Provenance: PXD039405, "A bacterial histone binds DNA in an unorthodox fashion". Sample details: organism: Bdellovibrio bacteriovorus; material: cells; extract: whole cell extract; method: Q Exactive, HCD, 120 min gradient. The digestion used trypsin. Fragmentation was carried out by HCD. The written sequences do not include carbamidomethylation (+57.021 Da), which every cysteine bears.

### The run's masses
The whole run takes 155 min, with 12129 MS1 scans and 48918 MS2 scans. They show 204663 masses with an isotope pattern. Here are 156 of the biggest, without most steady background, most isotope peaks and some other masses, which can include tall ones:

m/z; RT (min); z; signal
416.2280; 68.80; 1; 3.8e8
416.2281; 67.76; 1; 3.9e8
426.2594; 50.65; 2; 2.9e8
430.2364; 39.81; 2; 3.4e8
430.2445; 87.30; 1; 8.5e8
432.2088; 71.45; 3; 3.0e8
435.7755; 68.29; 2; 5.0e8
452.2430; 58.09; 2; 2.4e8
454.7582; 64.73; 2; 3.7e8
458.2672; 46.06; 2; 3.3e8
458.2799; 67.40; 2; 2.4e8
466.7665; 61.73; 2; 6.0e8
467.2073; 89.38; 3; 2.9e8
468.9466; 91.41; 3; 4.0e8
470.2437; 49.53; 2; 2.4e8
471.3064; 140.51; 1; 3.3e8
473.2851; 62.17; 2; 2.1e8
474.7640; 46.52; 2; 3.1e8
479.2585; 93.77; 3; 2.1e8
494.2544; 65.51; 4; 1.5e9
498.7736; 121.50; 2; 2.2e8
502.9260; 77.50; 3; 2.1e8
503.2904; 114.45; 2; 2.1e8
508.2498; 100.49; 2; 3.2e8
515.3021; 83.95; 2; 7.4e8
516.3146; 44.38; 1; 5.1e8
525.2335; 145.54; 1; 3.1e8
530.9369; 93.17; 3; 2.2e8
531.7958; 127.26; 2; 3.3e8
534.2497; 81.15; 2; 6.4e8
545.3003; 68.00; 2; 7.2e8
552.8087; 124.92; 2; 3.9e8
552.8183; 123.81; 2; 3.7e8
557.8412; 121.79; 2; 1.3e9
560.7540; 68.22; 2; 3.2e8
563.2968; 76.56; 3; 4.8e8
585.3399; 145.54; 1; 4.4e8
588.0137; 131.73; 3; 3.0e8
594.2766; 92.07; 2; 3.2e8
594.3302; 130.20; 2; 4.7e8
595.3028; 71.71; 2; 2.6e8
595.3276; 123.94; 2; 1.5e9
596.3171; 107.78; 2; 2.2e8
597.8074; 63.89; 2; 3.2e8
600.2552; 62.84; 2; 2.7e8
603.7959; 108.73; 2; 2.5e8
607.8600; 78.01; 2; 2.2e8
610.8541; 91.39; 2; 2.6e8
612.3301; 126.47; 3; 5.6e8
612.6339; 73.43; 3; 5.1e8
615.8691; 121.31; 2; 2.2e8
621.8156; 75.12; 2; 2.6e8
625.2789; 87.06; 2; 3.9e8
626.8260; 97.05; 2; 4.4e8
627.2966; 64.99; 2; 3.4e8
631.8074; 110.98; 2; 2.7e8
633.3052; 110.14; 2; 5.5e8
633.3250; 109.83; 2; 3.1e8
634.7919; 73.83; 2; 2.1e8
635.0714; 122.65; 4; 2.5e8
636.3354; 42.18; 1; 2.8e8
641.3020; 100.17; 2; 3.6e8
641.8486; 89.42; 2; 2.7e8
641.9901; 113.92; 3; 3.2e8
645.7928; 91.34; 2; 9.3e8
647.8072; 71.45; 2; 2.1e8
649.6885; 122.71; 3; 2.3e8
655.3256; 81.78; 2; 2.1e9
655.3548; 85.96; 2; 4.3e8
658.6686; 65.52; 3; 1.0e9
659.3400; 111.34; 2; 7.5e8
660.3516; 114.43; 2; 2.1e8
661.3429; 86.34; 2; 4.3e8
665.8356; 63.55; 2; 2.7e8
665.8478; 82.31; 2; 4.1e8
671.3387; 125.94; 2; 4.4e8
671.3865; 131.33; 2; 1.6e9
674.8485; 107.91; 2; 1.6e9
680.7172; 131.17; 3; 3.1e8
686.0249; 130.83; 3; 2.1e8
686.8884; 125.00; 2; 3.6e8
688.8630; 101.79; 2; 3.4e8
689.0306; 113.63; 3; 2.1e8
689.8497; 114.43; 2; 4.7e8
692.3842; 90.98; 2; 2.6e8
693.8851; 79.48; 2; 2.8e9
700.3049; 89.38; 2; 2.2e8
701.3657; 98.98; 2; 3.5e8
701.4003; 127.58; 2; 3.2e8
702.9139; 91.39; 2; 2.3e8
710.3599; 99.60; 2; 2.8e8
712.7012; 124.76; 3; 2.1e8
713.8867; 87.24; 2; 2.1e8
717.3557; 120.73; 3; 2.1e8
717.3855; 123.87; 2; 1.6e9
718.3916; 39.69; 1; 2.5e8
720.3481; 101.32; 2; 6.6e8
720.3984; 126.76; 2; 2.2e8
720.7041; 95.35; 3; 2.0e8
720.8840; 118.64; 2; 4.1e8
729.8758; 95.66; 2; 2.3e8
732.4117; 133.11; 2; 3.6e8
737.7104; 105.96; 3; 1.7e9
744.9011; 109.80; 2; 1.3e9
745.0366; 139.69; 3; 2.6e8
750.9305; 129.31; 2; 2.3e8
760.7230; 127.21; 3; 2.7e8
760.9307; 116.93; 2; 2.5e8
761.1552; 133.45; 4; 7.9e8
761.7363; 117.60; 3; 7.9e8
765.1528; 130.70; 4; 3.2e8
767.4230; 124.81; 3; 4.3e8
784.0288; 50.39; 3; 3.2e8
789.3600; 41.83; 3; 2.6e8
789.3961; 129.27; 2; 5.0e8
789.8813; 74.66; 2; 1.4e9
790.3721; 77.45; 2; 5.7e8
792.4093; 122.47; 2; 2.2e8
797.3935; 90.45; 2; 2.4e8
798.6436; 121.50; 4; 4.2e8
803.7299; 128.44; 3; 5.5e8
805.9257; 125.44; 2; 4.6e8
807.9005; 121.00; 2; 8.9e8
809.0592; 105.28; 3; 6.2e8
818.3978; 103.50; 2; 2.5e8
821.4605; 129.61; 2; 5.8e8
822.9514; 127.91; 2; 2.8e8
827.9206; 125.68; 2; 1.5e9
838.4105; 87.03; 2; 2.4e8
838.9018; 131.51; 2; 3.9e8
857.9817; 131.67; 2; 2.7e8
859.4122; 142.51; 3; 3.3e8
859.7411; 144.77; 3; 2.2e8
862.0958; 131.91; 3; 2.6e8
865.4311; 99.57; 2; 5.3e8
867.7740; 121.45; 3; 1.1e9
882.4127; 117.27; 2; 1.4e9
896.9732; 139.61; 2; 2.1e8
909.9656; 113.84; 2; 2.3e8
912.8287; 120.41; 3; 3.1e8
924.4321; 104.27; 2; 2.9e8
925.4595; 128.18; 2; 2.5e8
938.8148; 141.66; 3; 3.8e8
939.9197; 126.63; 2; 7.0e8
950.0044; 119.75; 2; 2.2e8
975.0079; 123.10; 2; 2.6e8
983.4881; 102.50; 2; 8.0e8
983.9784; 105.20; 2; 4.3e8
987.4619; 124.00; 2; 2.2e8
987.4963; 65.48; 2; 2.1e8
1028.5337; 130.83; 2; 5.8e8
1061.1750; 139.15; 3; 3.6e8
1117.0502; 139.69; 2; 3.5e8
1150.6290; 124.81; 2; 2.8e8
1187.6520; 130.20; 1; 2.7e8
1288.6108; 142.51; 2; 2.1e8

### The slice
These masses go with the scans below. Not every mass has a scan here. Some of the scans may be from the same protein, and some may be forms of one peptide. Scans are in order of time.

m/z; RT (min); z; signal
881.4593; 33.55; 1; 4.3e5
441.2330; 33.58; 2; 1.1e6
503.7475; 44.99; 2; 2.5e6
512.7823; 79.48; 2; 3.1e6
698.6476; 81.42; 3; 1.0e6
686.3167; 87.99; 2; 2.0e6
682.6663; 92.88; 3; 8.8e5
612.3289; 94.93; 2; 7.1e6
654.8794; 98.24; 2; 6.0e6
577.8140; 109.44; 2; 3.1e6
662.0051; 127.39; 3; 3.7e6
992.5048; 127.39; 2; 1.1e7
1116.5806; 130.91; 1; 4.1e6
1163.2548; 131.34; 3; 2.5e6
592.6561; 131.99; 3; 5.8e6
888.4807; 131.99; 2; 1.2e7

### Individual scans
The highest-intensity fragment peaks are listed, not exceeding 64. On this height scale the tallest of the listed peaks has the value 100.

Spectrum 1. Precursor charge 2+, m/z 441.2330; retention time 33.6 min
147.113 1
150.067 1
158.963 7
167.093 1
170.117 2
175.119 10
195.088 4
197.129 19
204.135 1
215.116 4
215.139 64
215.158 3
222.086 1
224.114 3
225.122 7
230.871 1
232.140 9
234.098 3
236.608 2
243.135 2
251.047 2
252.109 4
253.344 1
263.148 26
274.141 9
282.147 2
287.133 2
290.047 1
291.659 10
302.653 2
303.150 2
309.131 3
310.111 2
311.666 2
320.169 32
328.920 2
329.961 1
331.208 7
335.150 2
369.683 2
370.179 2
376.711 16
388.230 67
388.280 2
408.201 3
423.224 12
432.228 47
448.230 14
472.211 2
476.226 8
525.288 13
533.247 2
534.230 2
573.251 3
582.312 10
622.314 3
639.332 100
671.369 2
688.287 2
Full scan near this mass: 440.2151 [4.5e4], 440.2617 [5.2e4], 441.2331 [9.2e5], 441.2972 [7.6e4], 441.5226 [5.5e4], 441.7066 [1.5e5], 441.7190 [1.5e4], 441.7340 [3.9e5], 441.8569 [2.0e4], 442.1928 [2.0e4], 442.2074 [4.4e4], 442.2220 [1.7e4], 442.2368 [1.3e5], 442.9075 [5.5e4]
Fragment ions: int(GH-CO) 167.093; y1 175.119; int(GH) 195.088; y2-NH3 215.116; a2 215.139; b2-H2O 225.122; y2 232.140; b2 243.135; int(GGH) 252.109; y5^2 263.148; b3-H2O 282.147; y6^2 291.659; int(GGHG) 309.131; y7^2 320.169; y3 331.208; y8^2 376.711; y4 388.230; precursor-H2O^2 432.228; b5-H2O 476.226; y5 525.288; b6-H2O 533.247; y6 582.312; y7 639.332
Sequence: EIGGHGVGR
Confidence: high, 99%
Source protein: Methionine aminopeptidase (map, Q6MNC1)

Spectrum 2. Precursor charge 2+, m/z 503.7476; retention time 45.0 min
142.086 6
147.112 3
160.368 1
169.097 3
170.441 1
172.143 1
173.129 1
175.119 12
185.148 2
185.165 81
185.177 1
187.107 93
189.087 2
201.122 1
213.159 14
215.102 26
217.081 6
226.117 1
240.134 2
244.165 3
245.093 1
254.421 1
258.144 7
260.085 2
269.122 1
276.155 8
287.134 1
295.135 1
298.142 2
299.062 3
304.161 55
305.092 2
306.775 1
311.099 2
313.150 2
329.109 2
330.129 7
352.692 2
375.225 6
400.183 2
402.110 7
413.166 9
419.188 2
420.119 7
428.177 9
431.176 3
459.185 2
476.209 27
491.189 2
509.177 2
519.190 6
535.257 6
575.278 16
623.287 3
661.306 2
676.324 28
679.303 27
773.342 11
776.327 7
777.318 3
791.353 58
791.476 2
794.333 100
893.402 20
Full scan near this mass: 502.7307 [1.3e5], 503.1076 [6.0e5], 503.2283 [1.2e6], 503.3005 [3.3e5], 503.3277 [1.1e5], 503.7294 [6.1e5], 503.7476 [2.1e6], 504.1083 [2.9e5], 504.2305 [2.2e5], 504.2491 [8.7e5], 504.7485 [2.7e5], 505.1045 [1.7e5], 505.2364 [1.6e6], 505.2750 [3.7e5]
Fragment ions: y1 147.112; a2 185.165; b2 213.159; y2-H2O 258.144; int(DGS) 260.085; y2 276.155; int(GSC) 305.092; y3 375.225; int(DGSC) 420.119; y4 535.257; y6 679.303; y7-H2O 776.327; y7 794.333; y8 893.402
Sequence: LVDGSCVEK
Confidence: high, 99%
Source protein: Corrinoid adenosyltransferase (Bd1602, Q6MMM3)

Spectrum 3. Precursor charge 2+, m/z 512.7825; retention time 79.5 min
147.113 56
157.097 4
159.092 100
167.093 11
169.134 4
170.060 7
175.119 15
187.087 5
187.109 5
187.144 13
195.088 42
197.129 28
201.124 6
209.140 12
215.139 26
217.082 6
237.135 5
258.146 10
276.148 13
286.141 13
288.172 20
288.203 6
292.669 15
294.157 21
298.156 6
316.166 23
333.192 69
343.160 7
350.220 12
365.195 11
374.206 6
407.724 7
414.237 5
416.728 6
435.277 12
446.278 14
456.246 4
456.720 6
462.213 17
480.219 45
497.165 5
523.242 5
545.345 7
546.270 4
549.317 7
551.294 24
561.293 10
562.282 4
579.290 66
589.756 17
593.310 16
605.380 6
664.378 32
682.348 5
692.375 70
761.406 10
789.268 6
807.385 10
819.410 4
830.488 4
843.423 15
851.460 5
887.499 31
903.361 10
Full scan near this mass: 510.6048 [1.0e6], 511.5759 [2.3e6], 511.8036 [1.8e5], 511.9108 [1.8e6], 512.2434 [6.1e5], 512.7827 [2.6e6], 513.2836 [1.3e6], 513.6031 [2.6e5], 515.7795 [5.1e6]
Fragment ions: y1 147.113; int(GV) 157.097; immonium W 159.092; a2 167.093; b2 195.088; b3-H2O 276.148; int(VAD) 286.141; b3 294.157; y2-NH3 316.166; y2 333.192; int(GVAD) 343.160; b4 365.195; y3 446.278; b5-H2O 462.213; b5 480.219; y4 545.345; a6 551.294; b6 579.290; a7 664.378; b7 692.375; y7 830.488; y8 887.499
Sequence: HGVADVLWK
Confidence: high, 99%
Source protein: Corrinoid adenosyltransferase (Bd1602, Q6MMM3)

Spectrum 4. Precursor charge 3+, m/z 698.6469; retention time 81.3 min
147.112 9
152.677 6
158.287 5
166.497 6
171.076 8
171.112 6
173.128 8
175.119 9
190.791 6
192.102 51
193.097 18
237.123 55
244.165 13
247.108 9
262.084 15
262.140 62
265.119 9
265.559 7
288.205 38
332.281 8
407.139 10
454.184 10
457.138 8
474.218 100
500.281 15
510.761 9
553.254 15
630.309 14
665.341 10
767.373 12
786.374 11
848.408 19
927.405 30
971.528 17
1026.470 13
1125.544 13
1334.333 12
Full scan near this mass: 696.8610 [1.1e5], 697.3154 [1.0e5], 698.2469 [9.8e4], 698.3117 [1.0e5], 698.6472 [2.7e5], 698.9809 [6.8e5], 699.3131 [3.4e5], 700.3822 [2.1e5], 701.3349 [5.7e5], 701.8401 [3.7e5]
Fragment ions: y1 147.112; a2 237.123; b2-H2O 247.108; int(TC) 262.084; y2 262.140; b2 265.119; b3-H2O 407.139; int(VCHG) 454.184; y4 474.218; y6 630.309; y7 767.373; y8 927.405; y9 1026.470; y10 1125.544
Sequence: YTCTSINEVVCHGVPDDK
Confidence: high, 99%
Source protein: Methionine aminopeptidase (map, Q6MNC1)

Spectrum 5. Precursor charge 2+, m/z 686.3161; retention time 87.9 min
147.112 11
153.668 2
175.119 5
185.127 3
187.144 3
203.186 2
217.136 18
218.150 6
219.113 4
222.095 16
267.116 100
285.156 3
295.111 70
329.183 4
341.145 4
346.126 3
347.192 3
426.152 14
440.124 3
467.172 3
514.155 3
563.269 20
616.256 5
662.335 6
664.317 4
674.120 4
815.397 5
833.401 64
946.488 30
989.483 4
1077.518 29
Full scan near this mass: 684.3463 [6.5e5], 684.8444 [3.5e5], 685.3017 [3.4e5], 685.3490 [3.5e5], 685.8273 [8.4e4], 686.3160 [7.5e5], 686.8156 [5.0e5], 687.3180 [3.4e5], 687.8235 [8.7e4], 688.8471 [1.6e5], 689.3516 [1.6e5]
Fragment ions: y1 147.112; y2 218.150; a2 267.116; int(IGN) 285.156; b2 295.111; y3-H2O 329.183; int(SEE) 346.126; y3 347.192; b3 426.152; y5 563.269; y6 662.335; y8 833.401; y9 946.488; y10 1077.518
Sequence: MYMIGNVSEEAK
Confidence: high, 99%
Source protein: Methionine aminopeptidase (map, Q6MNC1)

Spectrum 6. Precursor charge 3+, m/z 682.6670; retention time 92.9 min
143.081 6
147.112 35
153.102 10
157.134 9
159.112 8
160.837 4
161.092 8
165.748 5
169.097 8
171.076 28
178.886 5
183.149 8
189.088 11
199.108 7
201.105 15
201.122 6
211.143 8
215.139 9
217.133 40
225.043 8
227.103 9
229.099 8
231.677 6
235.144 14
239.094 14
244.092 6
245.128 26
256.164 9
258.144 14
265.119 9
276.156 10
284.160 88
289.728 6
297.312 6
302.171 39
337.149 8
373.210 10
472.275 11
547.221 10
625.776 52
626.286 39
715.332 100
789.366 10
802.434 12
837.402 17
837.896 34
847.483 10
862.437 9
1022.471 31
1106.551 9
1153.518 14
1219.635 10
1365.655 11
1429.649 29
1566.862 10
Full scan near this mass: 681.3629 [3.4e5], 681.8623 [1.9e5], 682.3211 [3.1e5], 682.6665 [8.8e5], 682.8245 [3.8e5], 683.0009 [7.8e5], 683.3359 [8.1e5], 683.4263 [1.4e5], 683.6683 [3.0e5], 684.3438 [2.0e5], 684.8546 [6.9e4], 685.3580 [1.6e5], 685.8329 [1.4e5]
Fragment ions: y1 147.112; a2 161.092; int(AP) 169.097; b2-H2O 171.076; b2 189.088; int(PE-CO) 199.108; int(SL) 201.122; int(TL) 215.139; int(PF-CO) 217.133; int(PE) 227.103; int(PF) 245.128; y2-H2O 258.144; y2 276.156; b3-H2O 284.160; b3 302.171; b4 373.210; y12^2 715.332; y14^2 837.402; y12 1429.649
Sequence: STLAPFPEM(+15.99)SELNHSLEK
Confidence: fairly high, 90%
Source protein: Corrinoid adenosyltransferase (Bd1602, Q6MMM3)

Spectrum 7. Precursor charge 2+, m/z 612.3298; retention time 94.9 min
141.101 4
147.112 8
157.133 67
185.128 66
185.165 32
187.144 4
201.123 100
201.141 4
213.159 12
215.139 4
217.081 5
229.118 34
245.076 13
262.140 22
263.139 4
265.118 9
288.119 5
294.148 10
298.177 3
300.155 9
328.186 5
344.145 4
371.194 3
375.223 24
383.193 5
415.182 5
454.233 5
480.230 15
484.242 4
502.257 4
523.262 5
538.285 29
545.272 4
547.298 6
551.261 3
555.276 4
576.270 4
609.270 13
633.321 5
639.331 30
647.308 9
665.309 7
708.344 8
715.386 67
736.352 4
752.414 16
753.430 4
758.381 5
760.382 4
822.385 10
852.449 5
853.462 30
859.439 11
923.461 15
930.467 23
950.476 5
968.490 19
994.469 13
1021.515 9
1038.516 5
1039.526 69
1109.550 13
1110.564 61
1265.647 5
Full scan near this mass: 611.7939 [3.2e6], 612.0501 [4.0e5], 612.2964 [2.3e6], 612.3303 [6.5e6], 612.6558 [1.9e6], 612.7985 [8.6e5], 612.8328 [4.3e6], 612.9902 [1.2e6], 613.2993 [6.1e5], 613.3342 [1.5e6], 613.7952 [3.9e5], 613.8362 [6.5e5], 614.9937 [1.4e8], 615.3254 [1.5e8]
Fragment ions: y1 147.112; a2 157.133; b2 185.128; int(TL-CO) 187.144; int(TL) 215.139; int(DT) 217.081; y2 262.140; int(TY) 265.118; int(ADT) 288.119; b4 371.194; y3 375.223; y4 538.285; y5 639.331; y6 752.414; y7 853.462; y8-H2O 950.476; y8 968.490; y9-H2O 1021.515; y9 1039.526; y10 1110.564
Sequence: IAADTLTYLDK
Confidence: high, 99%
Source protein: Methionine aminopeptidase (map, Q6MNC1)
Further peaks fit a co-eluting peptide: DIATNVEWM(+15.99)K [z=2] - b2 229.118; y2 294.148; b3 300.155; y3 480.230; y4 609.270; y8 994.469

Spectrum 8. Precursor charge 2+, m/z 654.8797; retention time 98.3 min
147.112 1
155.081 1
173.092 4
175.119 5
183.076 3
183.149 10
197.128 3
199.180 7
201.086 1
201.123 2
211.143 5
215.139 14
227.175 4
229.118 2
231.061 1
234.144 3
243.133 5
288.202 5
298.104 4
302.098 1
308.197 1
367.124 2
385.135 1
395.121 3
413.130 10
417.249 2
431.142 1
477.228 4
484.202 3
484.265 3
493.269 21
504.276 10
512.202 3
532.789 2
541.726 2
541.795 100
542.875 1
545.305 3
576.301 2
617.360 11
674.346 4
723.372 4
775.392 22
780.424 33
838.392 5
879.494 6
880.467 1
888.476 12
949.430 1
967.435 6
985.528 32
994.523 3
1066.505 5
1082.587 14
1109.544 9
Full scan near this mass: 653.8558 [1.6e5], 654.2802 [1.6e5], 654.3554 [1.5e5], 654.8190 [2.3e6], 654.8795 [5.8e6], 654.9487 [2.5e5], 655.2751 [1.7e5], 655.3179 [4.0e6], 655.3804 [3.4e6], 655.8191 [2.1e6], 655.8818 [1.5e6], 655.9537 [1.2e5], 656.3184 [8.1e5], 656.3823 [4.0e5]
Fragment ions: y1 175.119; int(LP-CO) 183.149; int(IT-H2O) 197.128; a2 199.180; int(LP) 211.143; int(IT) 215.139; b2 227.175; y2 288.202; int(LPP) 308.197; y8-H2O^2 484.265; y8^2 493.269; y9-H2O^2 532.789; y9^2 541.795; y4 545.305; y5 674.346; y6 775.392; y7 888.476; y8 985.528; y9 1082.587
Sequence: LLPPITEEQIR
Confidence: high, 99%
Source protein: Corrinoid adenosyltransferase (Bd1602, Q6MMM3)
Further peaks fit a co-eluting peptide: EIVEDFVNESK [z=2] - y1 147.112; y2 234.144; b2 243.133; y4 477.228; y5 576.301; y7 838.392; y8 967.435; y9 1066.505

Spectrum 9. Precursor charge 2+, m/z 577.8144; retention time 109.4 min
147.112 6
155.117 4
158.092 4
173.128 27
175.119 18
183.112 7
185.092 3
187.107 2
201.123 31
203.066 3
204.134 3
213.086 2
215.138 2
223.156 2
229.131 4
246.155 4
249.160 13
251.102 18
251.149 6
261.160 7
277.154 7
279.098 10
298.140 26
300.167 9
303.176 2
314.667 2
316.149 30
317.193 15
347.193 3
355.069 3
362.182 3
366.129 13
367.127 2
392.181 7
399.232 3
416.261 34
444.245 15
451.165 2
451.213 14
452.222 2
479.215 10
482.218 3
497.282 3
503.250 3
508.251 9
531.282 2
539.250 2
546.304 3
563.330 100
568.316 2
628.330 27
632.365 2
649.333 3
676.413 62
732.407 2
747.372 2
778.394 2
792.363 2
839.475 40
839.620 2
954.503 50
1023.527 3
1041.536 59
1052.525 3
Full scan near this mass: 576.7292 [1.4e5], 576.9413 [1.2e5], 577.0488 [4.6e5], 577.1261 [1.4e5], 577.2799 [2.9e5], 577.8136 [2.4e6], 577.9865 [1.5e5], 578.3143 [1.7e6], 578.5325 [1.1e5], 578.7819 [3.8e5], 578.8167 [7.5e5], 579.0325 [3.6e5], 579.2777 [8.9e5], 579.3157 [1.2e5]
Fragment ions: y1-NH3 158.092; a2 173.128; y1 175.119; b2-H2O 183.112; b2 201.123; int(SD) 203.066; y2-NH3 229.131; y2 246.155; int(YL-CO) 249.160; int(DY-CO) 251.102; int(LF) 261.160; int(YL) 277.154; int(DY) 279.098; b3-H2O 298.140; y3-NH3 300.167; b3 316.149; y3 317.193; int(SDY) 366.129; int(DYL) 392.181; y4-NH3 399.232; y4 416.261; b4 479.215; int(DYLF) 539.250; y5-NH3 546.304; y5 563.330; y6 676.413; y7 839.475; y8 954.503; y9-H2O 1023.527; y9 1041.536
Sequence: LSDYLFVAAR
Confidence: high, 99%
Source protein: Corrinoid adenosyltransferase (Bd1602, Q6MMM3)

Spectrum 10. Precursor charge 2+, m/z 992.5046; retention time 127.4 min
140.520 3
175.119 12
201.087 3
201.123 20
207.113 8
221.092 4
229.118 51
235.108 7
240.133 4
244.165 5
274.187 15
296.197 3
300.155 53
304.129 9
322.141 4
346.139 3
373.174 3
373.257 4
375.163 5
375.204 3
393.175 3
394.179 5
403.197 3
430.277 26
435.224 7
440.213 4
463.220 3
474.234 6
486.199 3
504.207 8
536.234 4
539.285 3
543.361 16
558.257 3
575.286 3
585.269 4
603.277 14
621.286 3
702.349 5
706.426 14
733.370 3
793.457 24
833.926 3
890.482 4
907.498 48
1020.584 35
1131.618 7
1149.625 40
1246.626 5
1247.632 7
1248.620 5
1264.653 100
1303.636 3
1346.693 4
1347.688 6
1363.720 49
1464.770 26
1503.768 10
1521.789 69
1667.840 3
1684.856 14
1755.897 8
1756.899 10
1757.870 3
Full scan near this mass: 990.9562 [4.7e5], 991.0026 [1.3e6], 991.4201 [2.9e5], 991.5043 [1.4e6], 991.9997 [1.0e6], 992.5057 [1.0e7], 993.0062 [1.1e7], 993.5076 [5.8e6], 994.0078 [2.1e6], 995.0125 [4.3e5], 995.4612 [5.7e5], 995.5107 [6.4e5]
Fragment ions: y1 175.119; int(EA) 201.087; a2 201.123; int(AY-CO) 207.113; int(YG) 221.092; b2 229.118; int(AY) 235.108; y2 274.187; b3 300.155; int(YGT-H2O) 304.129; int(YGT) 322.141; int(GTVD) 373.174; y3 373.257; int(AYGT) 393.175; y4 430.277; a4 435.224; b4 463.220; y5 543.361; b6-H2O 603.277; b6 621.286; b7-H2O 702.349; y6 706.426; y7 793.457; y15-H2O^2 833.926; y8-NH3 890.482; y8 907.498; y9 1020.584; y10-H2O 1131.618; y10 1149.625; y11-NH3 1247.632; y11 1264.653; y12-NH3 1346.693; y12-NH3+i 1347.688; y12 1363.720; y13 1464.770; y14-H2O 1503.768; y14 1521.789; y15-NH3 1667.840; y15 1684.856; y16 1755.897; y16+i 1756.899
Sequence: VEAYGTVDELNSYLGVVR
Confidence: high, 99%
Source protein: Corrinoid adenosyltransferase (Bd1602, Q6MMM3)

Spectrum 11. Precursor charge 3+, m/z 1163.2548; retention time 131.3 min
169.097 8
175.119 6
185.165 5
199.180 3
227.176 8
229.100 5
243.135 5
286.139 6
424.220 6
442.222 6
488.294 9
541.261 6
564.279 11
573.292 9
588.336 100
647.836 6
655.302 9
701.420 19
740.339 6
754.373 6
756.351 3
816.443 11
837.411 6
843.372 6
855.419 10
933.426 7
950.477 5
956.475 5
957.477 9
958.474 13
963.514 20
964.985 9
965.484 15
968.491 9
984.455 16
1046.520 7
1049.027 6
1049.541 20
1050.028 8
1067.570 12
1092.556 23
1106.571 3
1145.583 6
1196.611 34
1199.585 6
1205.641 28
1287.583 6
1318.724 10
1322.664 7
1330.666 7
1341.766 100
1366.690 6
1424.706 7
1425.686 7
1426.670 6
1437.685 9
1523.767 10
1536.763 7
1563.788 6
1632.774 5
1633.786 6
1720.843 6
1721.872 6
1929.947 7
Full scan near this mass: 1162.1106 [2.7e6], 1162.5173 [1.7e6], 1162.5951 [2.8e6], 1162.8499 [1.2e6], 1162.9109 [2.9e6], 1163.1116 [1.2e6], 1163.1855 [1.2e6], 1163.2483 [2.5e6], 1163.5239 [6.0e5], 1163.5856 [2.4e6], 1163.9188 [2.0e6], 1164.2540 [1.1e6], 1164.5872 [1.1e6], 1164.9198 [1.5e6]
Fragment ions: a2 185.165; int(II-CO) 199.180; int(II) 227.176; int(PM) 229.100; int(EI) 243.135; y6 588.336; int(PFHCI) 655.302; y7 701.420; b6 754.373; int(PFHCIT) 756.351; y8 816.443; y9 963.514; b8 968.491; b9 1067.570; y10 1092.556; b10 1196.611; y11 1205.641; y12 1318.724; y25^2 1366.690; b12 1424.706; y26-H2O^2 1437.685; b13 1523.767; y16 1720.843
Sequence: LVPFHCITVEPMVNQGTDEIIEFDIPGSSIK as its M+2 isotope
Confidence: fairly high, 85%
Source protein: Methionine aminopeptidase (map, Q6MNC1)

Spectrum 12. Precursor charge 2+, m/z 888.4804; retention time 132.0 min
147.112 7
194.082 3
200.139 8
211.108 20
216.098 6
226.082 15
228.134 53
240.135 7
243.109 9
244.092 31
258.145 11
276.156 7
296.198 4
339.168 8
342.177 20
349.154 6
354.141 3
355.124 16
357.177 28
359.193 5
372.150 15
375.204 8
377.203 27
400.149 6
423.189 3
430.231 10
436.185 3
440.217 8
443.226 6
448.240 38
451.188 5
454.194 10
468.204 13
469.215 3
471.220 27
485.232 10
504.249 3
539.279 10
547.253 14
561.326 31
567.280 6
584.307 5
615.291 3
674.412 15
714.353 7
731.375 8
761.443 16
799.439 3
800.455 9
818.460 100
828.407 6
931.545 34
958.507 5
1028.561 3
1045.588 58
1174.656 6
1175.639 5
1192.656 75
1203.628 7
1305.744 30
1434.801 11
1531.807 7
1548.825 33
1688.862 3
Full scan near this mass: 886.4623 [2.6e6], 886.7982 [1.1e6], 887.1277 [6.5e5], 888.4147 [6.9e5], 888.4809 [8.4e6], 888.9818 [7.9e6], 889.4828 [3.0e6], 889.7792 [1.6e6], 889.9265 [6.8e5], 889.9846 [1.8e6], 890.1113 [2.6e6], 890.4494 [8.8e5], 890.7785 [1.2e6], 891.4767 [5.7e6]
Fragment ions: y1 147.112; a2 200.139; b2-NH3 211.108; int(NE-CO) 216.098; int(NE-H2O) 226.082; b2 228.134; int(QN) 243.109; int(NE) 244.092; y2-H2O 258.145; y2 276.156; int(NEL-H2O) 339.168; b3 342.177; int(QNE-H2O) 354.141; int(NEL) 357.177; y3-H2O 359.193; int(QNE) 372.150; int(LFN) 375.204; y3 377.203; y4-H2O 430.231; a4 443.226; y4 448.240; b4-NH3 454.194; b4 471.220; int(QNEL) 485.232; y5 561.326; b5-NH3 567.280; b5 584.307; y6 674.412; b6-NH3 714.353; b6 731.375; y7 761.443; y8-H2O 800.455; y8 818.460; y9 931.545; b8 958.507; y10-NH3 1028.561; y10 1045.588; y11-H2O 1174.656; y11-NH3 1175.639; y11 1192.656; y12 1305.744; y13 1434.801; y14-NH3 1531.807; y14 1548.825
Sequence: VQNELFNIGSLLATEK
Confidence: high, 99%
Source protein: Corrinoid adenosyltransferase (Bd1602, Q6MMM3)

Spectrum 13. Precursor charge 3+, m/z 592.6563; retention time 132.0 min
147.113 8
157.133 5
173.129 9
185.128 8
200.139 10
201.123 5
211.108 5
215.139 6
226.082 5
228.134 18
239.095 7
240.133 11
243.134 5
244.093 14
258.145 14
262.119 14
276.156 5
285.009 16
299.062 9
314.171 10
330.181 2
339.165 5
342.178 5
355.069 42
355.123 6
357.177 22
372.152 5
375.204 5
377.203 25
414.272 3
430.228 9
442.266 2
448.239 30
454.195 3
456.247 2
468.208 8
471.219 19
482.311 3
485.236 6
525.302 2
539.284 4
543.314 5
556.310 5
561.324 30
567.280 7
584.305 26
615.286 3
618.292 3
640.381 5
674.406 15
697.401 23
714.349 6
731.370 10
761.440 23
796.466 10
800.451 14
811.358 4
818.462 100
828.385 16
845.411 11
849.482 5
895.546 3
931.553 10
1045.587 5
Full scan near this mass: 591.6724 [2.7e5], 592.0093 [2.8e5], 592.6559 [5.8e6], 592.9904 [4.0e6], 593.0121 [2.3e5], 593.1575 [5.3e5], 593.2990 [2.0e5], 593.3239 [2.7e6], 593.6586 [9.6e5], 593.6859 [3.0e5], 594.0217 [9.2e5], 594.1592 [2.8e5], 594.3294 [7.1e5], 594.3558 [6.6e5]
Same neutral mass as scan 12, in a different charge state and at about the same time. The peaks in common include scan 12's y3, y4, y5, y6, y7, y8, y9 and y10.
Fragment ions: y1 147.113; int(LA-CO) 157.133; int(SL-CO) 173.129; int(LA) 185.128; a2 200.139; int(SL) 201.123; b2-NH3 211.108; int(EL-CO) 215.139; int(NE-H2O) 226.082; b2 228.134; int(EL) 243.134; int(NE) 244.093; y2-H2O 258.145; int(FN) 262.119; y2 276.156; int(NEL-H2O) 339.165; b3 342.178; int(NEL) 357.177; int(QNE) 372.152; int(LFN) 375.204; y3 377.203; y4-H2O 430.228; y4 448.239; b4-NH3 454.195; b4 471.219; int(QNEL) 485.236; y5-H2O 543.314; a5 556.310; y5 561.324; b5-NH3 567.280; b5 584.305; y6 674.406; b6-NH3 714.349; b6 731.370; y7 761.440; y8-H2O 800.451; y8 818.462; b7-NH3 828.385; b7 845.411; y9 931.553; y10 1045.587
Sequence: VQNELFNIGSLLATEK
Confidence: high, 99%
Source protein: Corrinoid adenosyltransferase (Bd1602, Q6MMM3)

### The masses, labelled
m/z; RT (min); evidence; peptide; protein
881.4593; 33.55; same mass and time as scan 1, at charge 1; EIGGHGVGR; map
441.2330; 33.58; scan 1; EIGGHGVGR; map
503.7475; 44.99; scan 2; LVDGSCVEK; Corrinoid adenosyltransferase (Q6MMM3)
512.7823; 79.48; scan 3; HGVADVLWK; Corrinoid adenosyltransferase (Q6MMM3)
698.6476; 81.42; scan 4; YTCTSINEVVCHGVPDDK; map
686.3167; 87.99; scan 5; MYMIGNVSEEAK; map
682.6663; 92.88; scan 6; STLAPFPEM(+15.99)SELNHSLEK; Corrinoid adenosyltransferase (Q6MMM3)
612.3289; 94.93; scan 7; IAADTLTYLDK; map
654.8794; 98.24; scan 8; LLPPITEEQIR; Corrinoid adenosyltransferase (Q6MMM3)
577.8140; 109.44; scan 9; LSDYLFVAAR; Corrinoid adenosyltransferase (Q6MMM3)
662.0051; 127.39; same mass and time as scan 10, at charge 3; VEAYGTVDELNSYLGVVR; Corrinoid adenosyltransferase (Q6MMM3)
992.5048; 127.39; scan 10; VEAYGTVDELNSYLGVVR; Corrinoid adenosyltransferase (Q6MMM3)
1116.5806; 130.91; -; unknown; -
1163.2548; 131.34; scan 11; LVPFHCITVEPMVNQGTDEIIEFDIPGSSIK as its M+2 isotope; map
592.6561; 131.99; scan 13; VQNELFNIGSLLATEK; Corrinoid adenosyltransferase (Q6MMM3)
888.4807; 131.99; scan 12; VQNELFNIGSLLATEK; Corrinoid adenosyltransferase (Q6MMM3)

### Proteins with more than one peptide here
- Scans 1, 4, 5, 7 and 11: 5 peptides of Methionine aminopeptidase (map, Q6MNC1). These scans cover residues 20-30, 67-84, 111-122, 166-174 and 194-224 of its 254 residues.
- Scans 2, 3, 6, 8, 9, 10, 12 and 13: 7 peptides of Corrinoid adenosyltransferase (Bd1602, Q6MMM3). These scans cover residues 31-39, 44-95, 101-111, 176-185 and 191-199 of its 201 residues.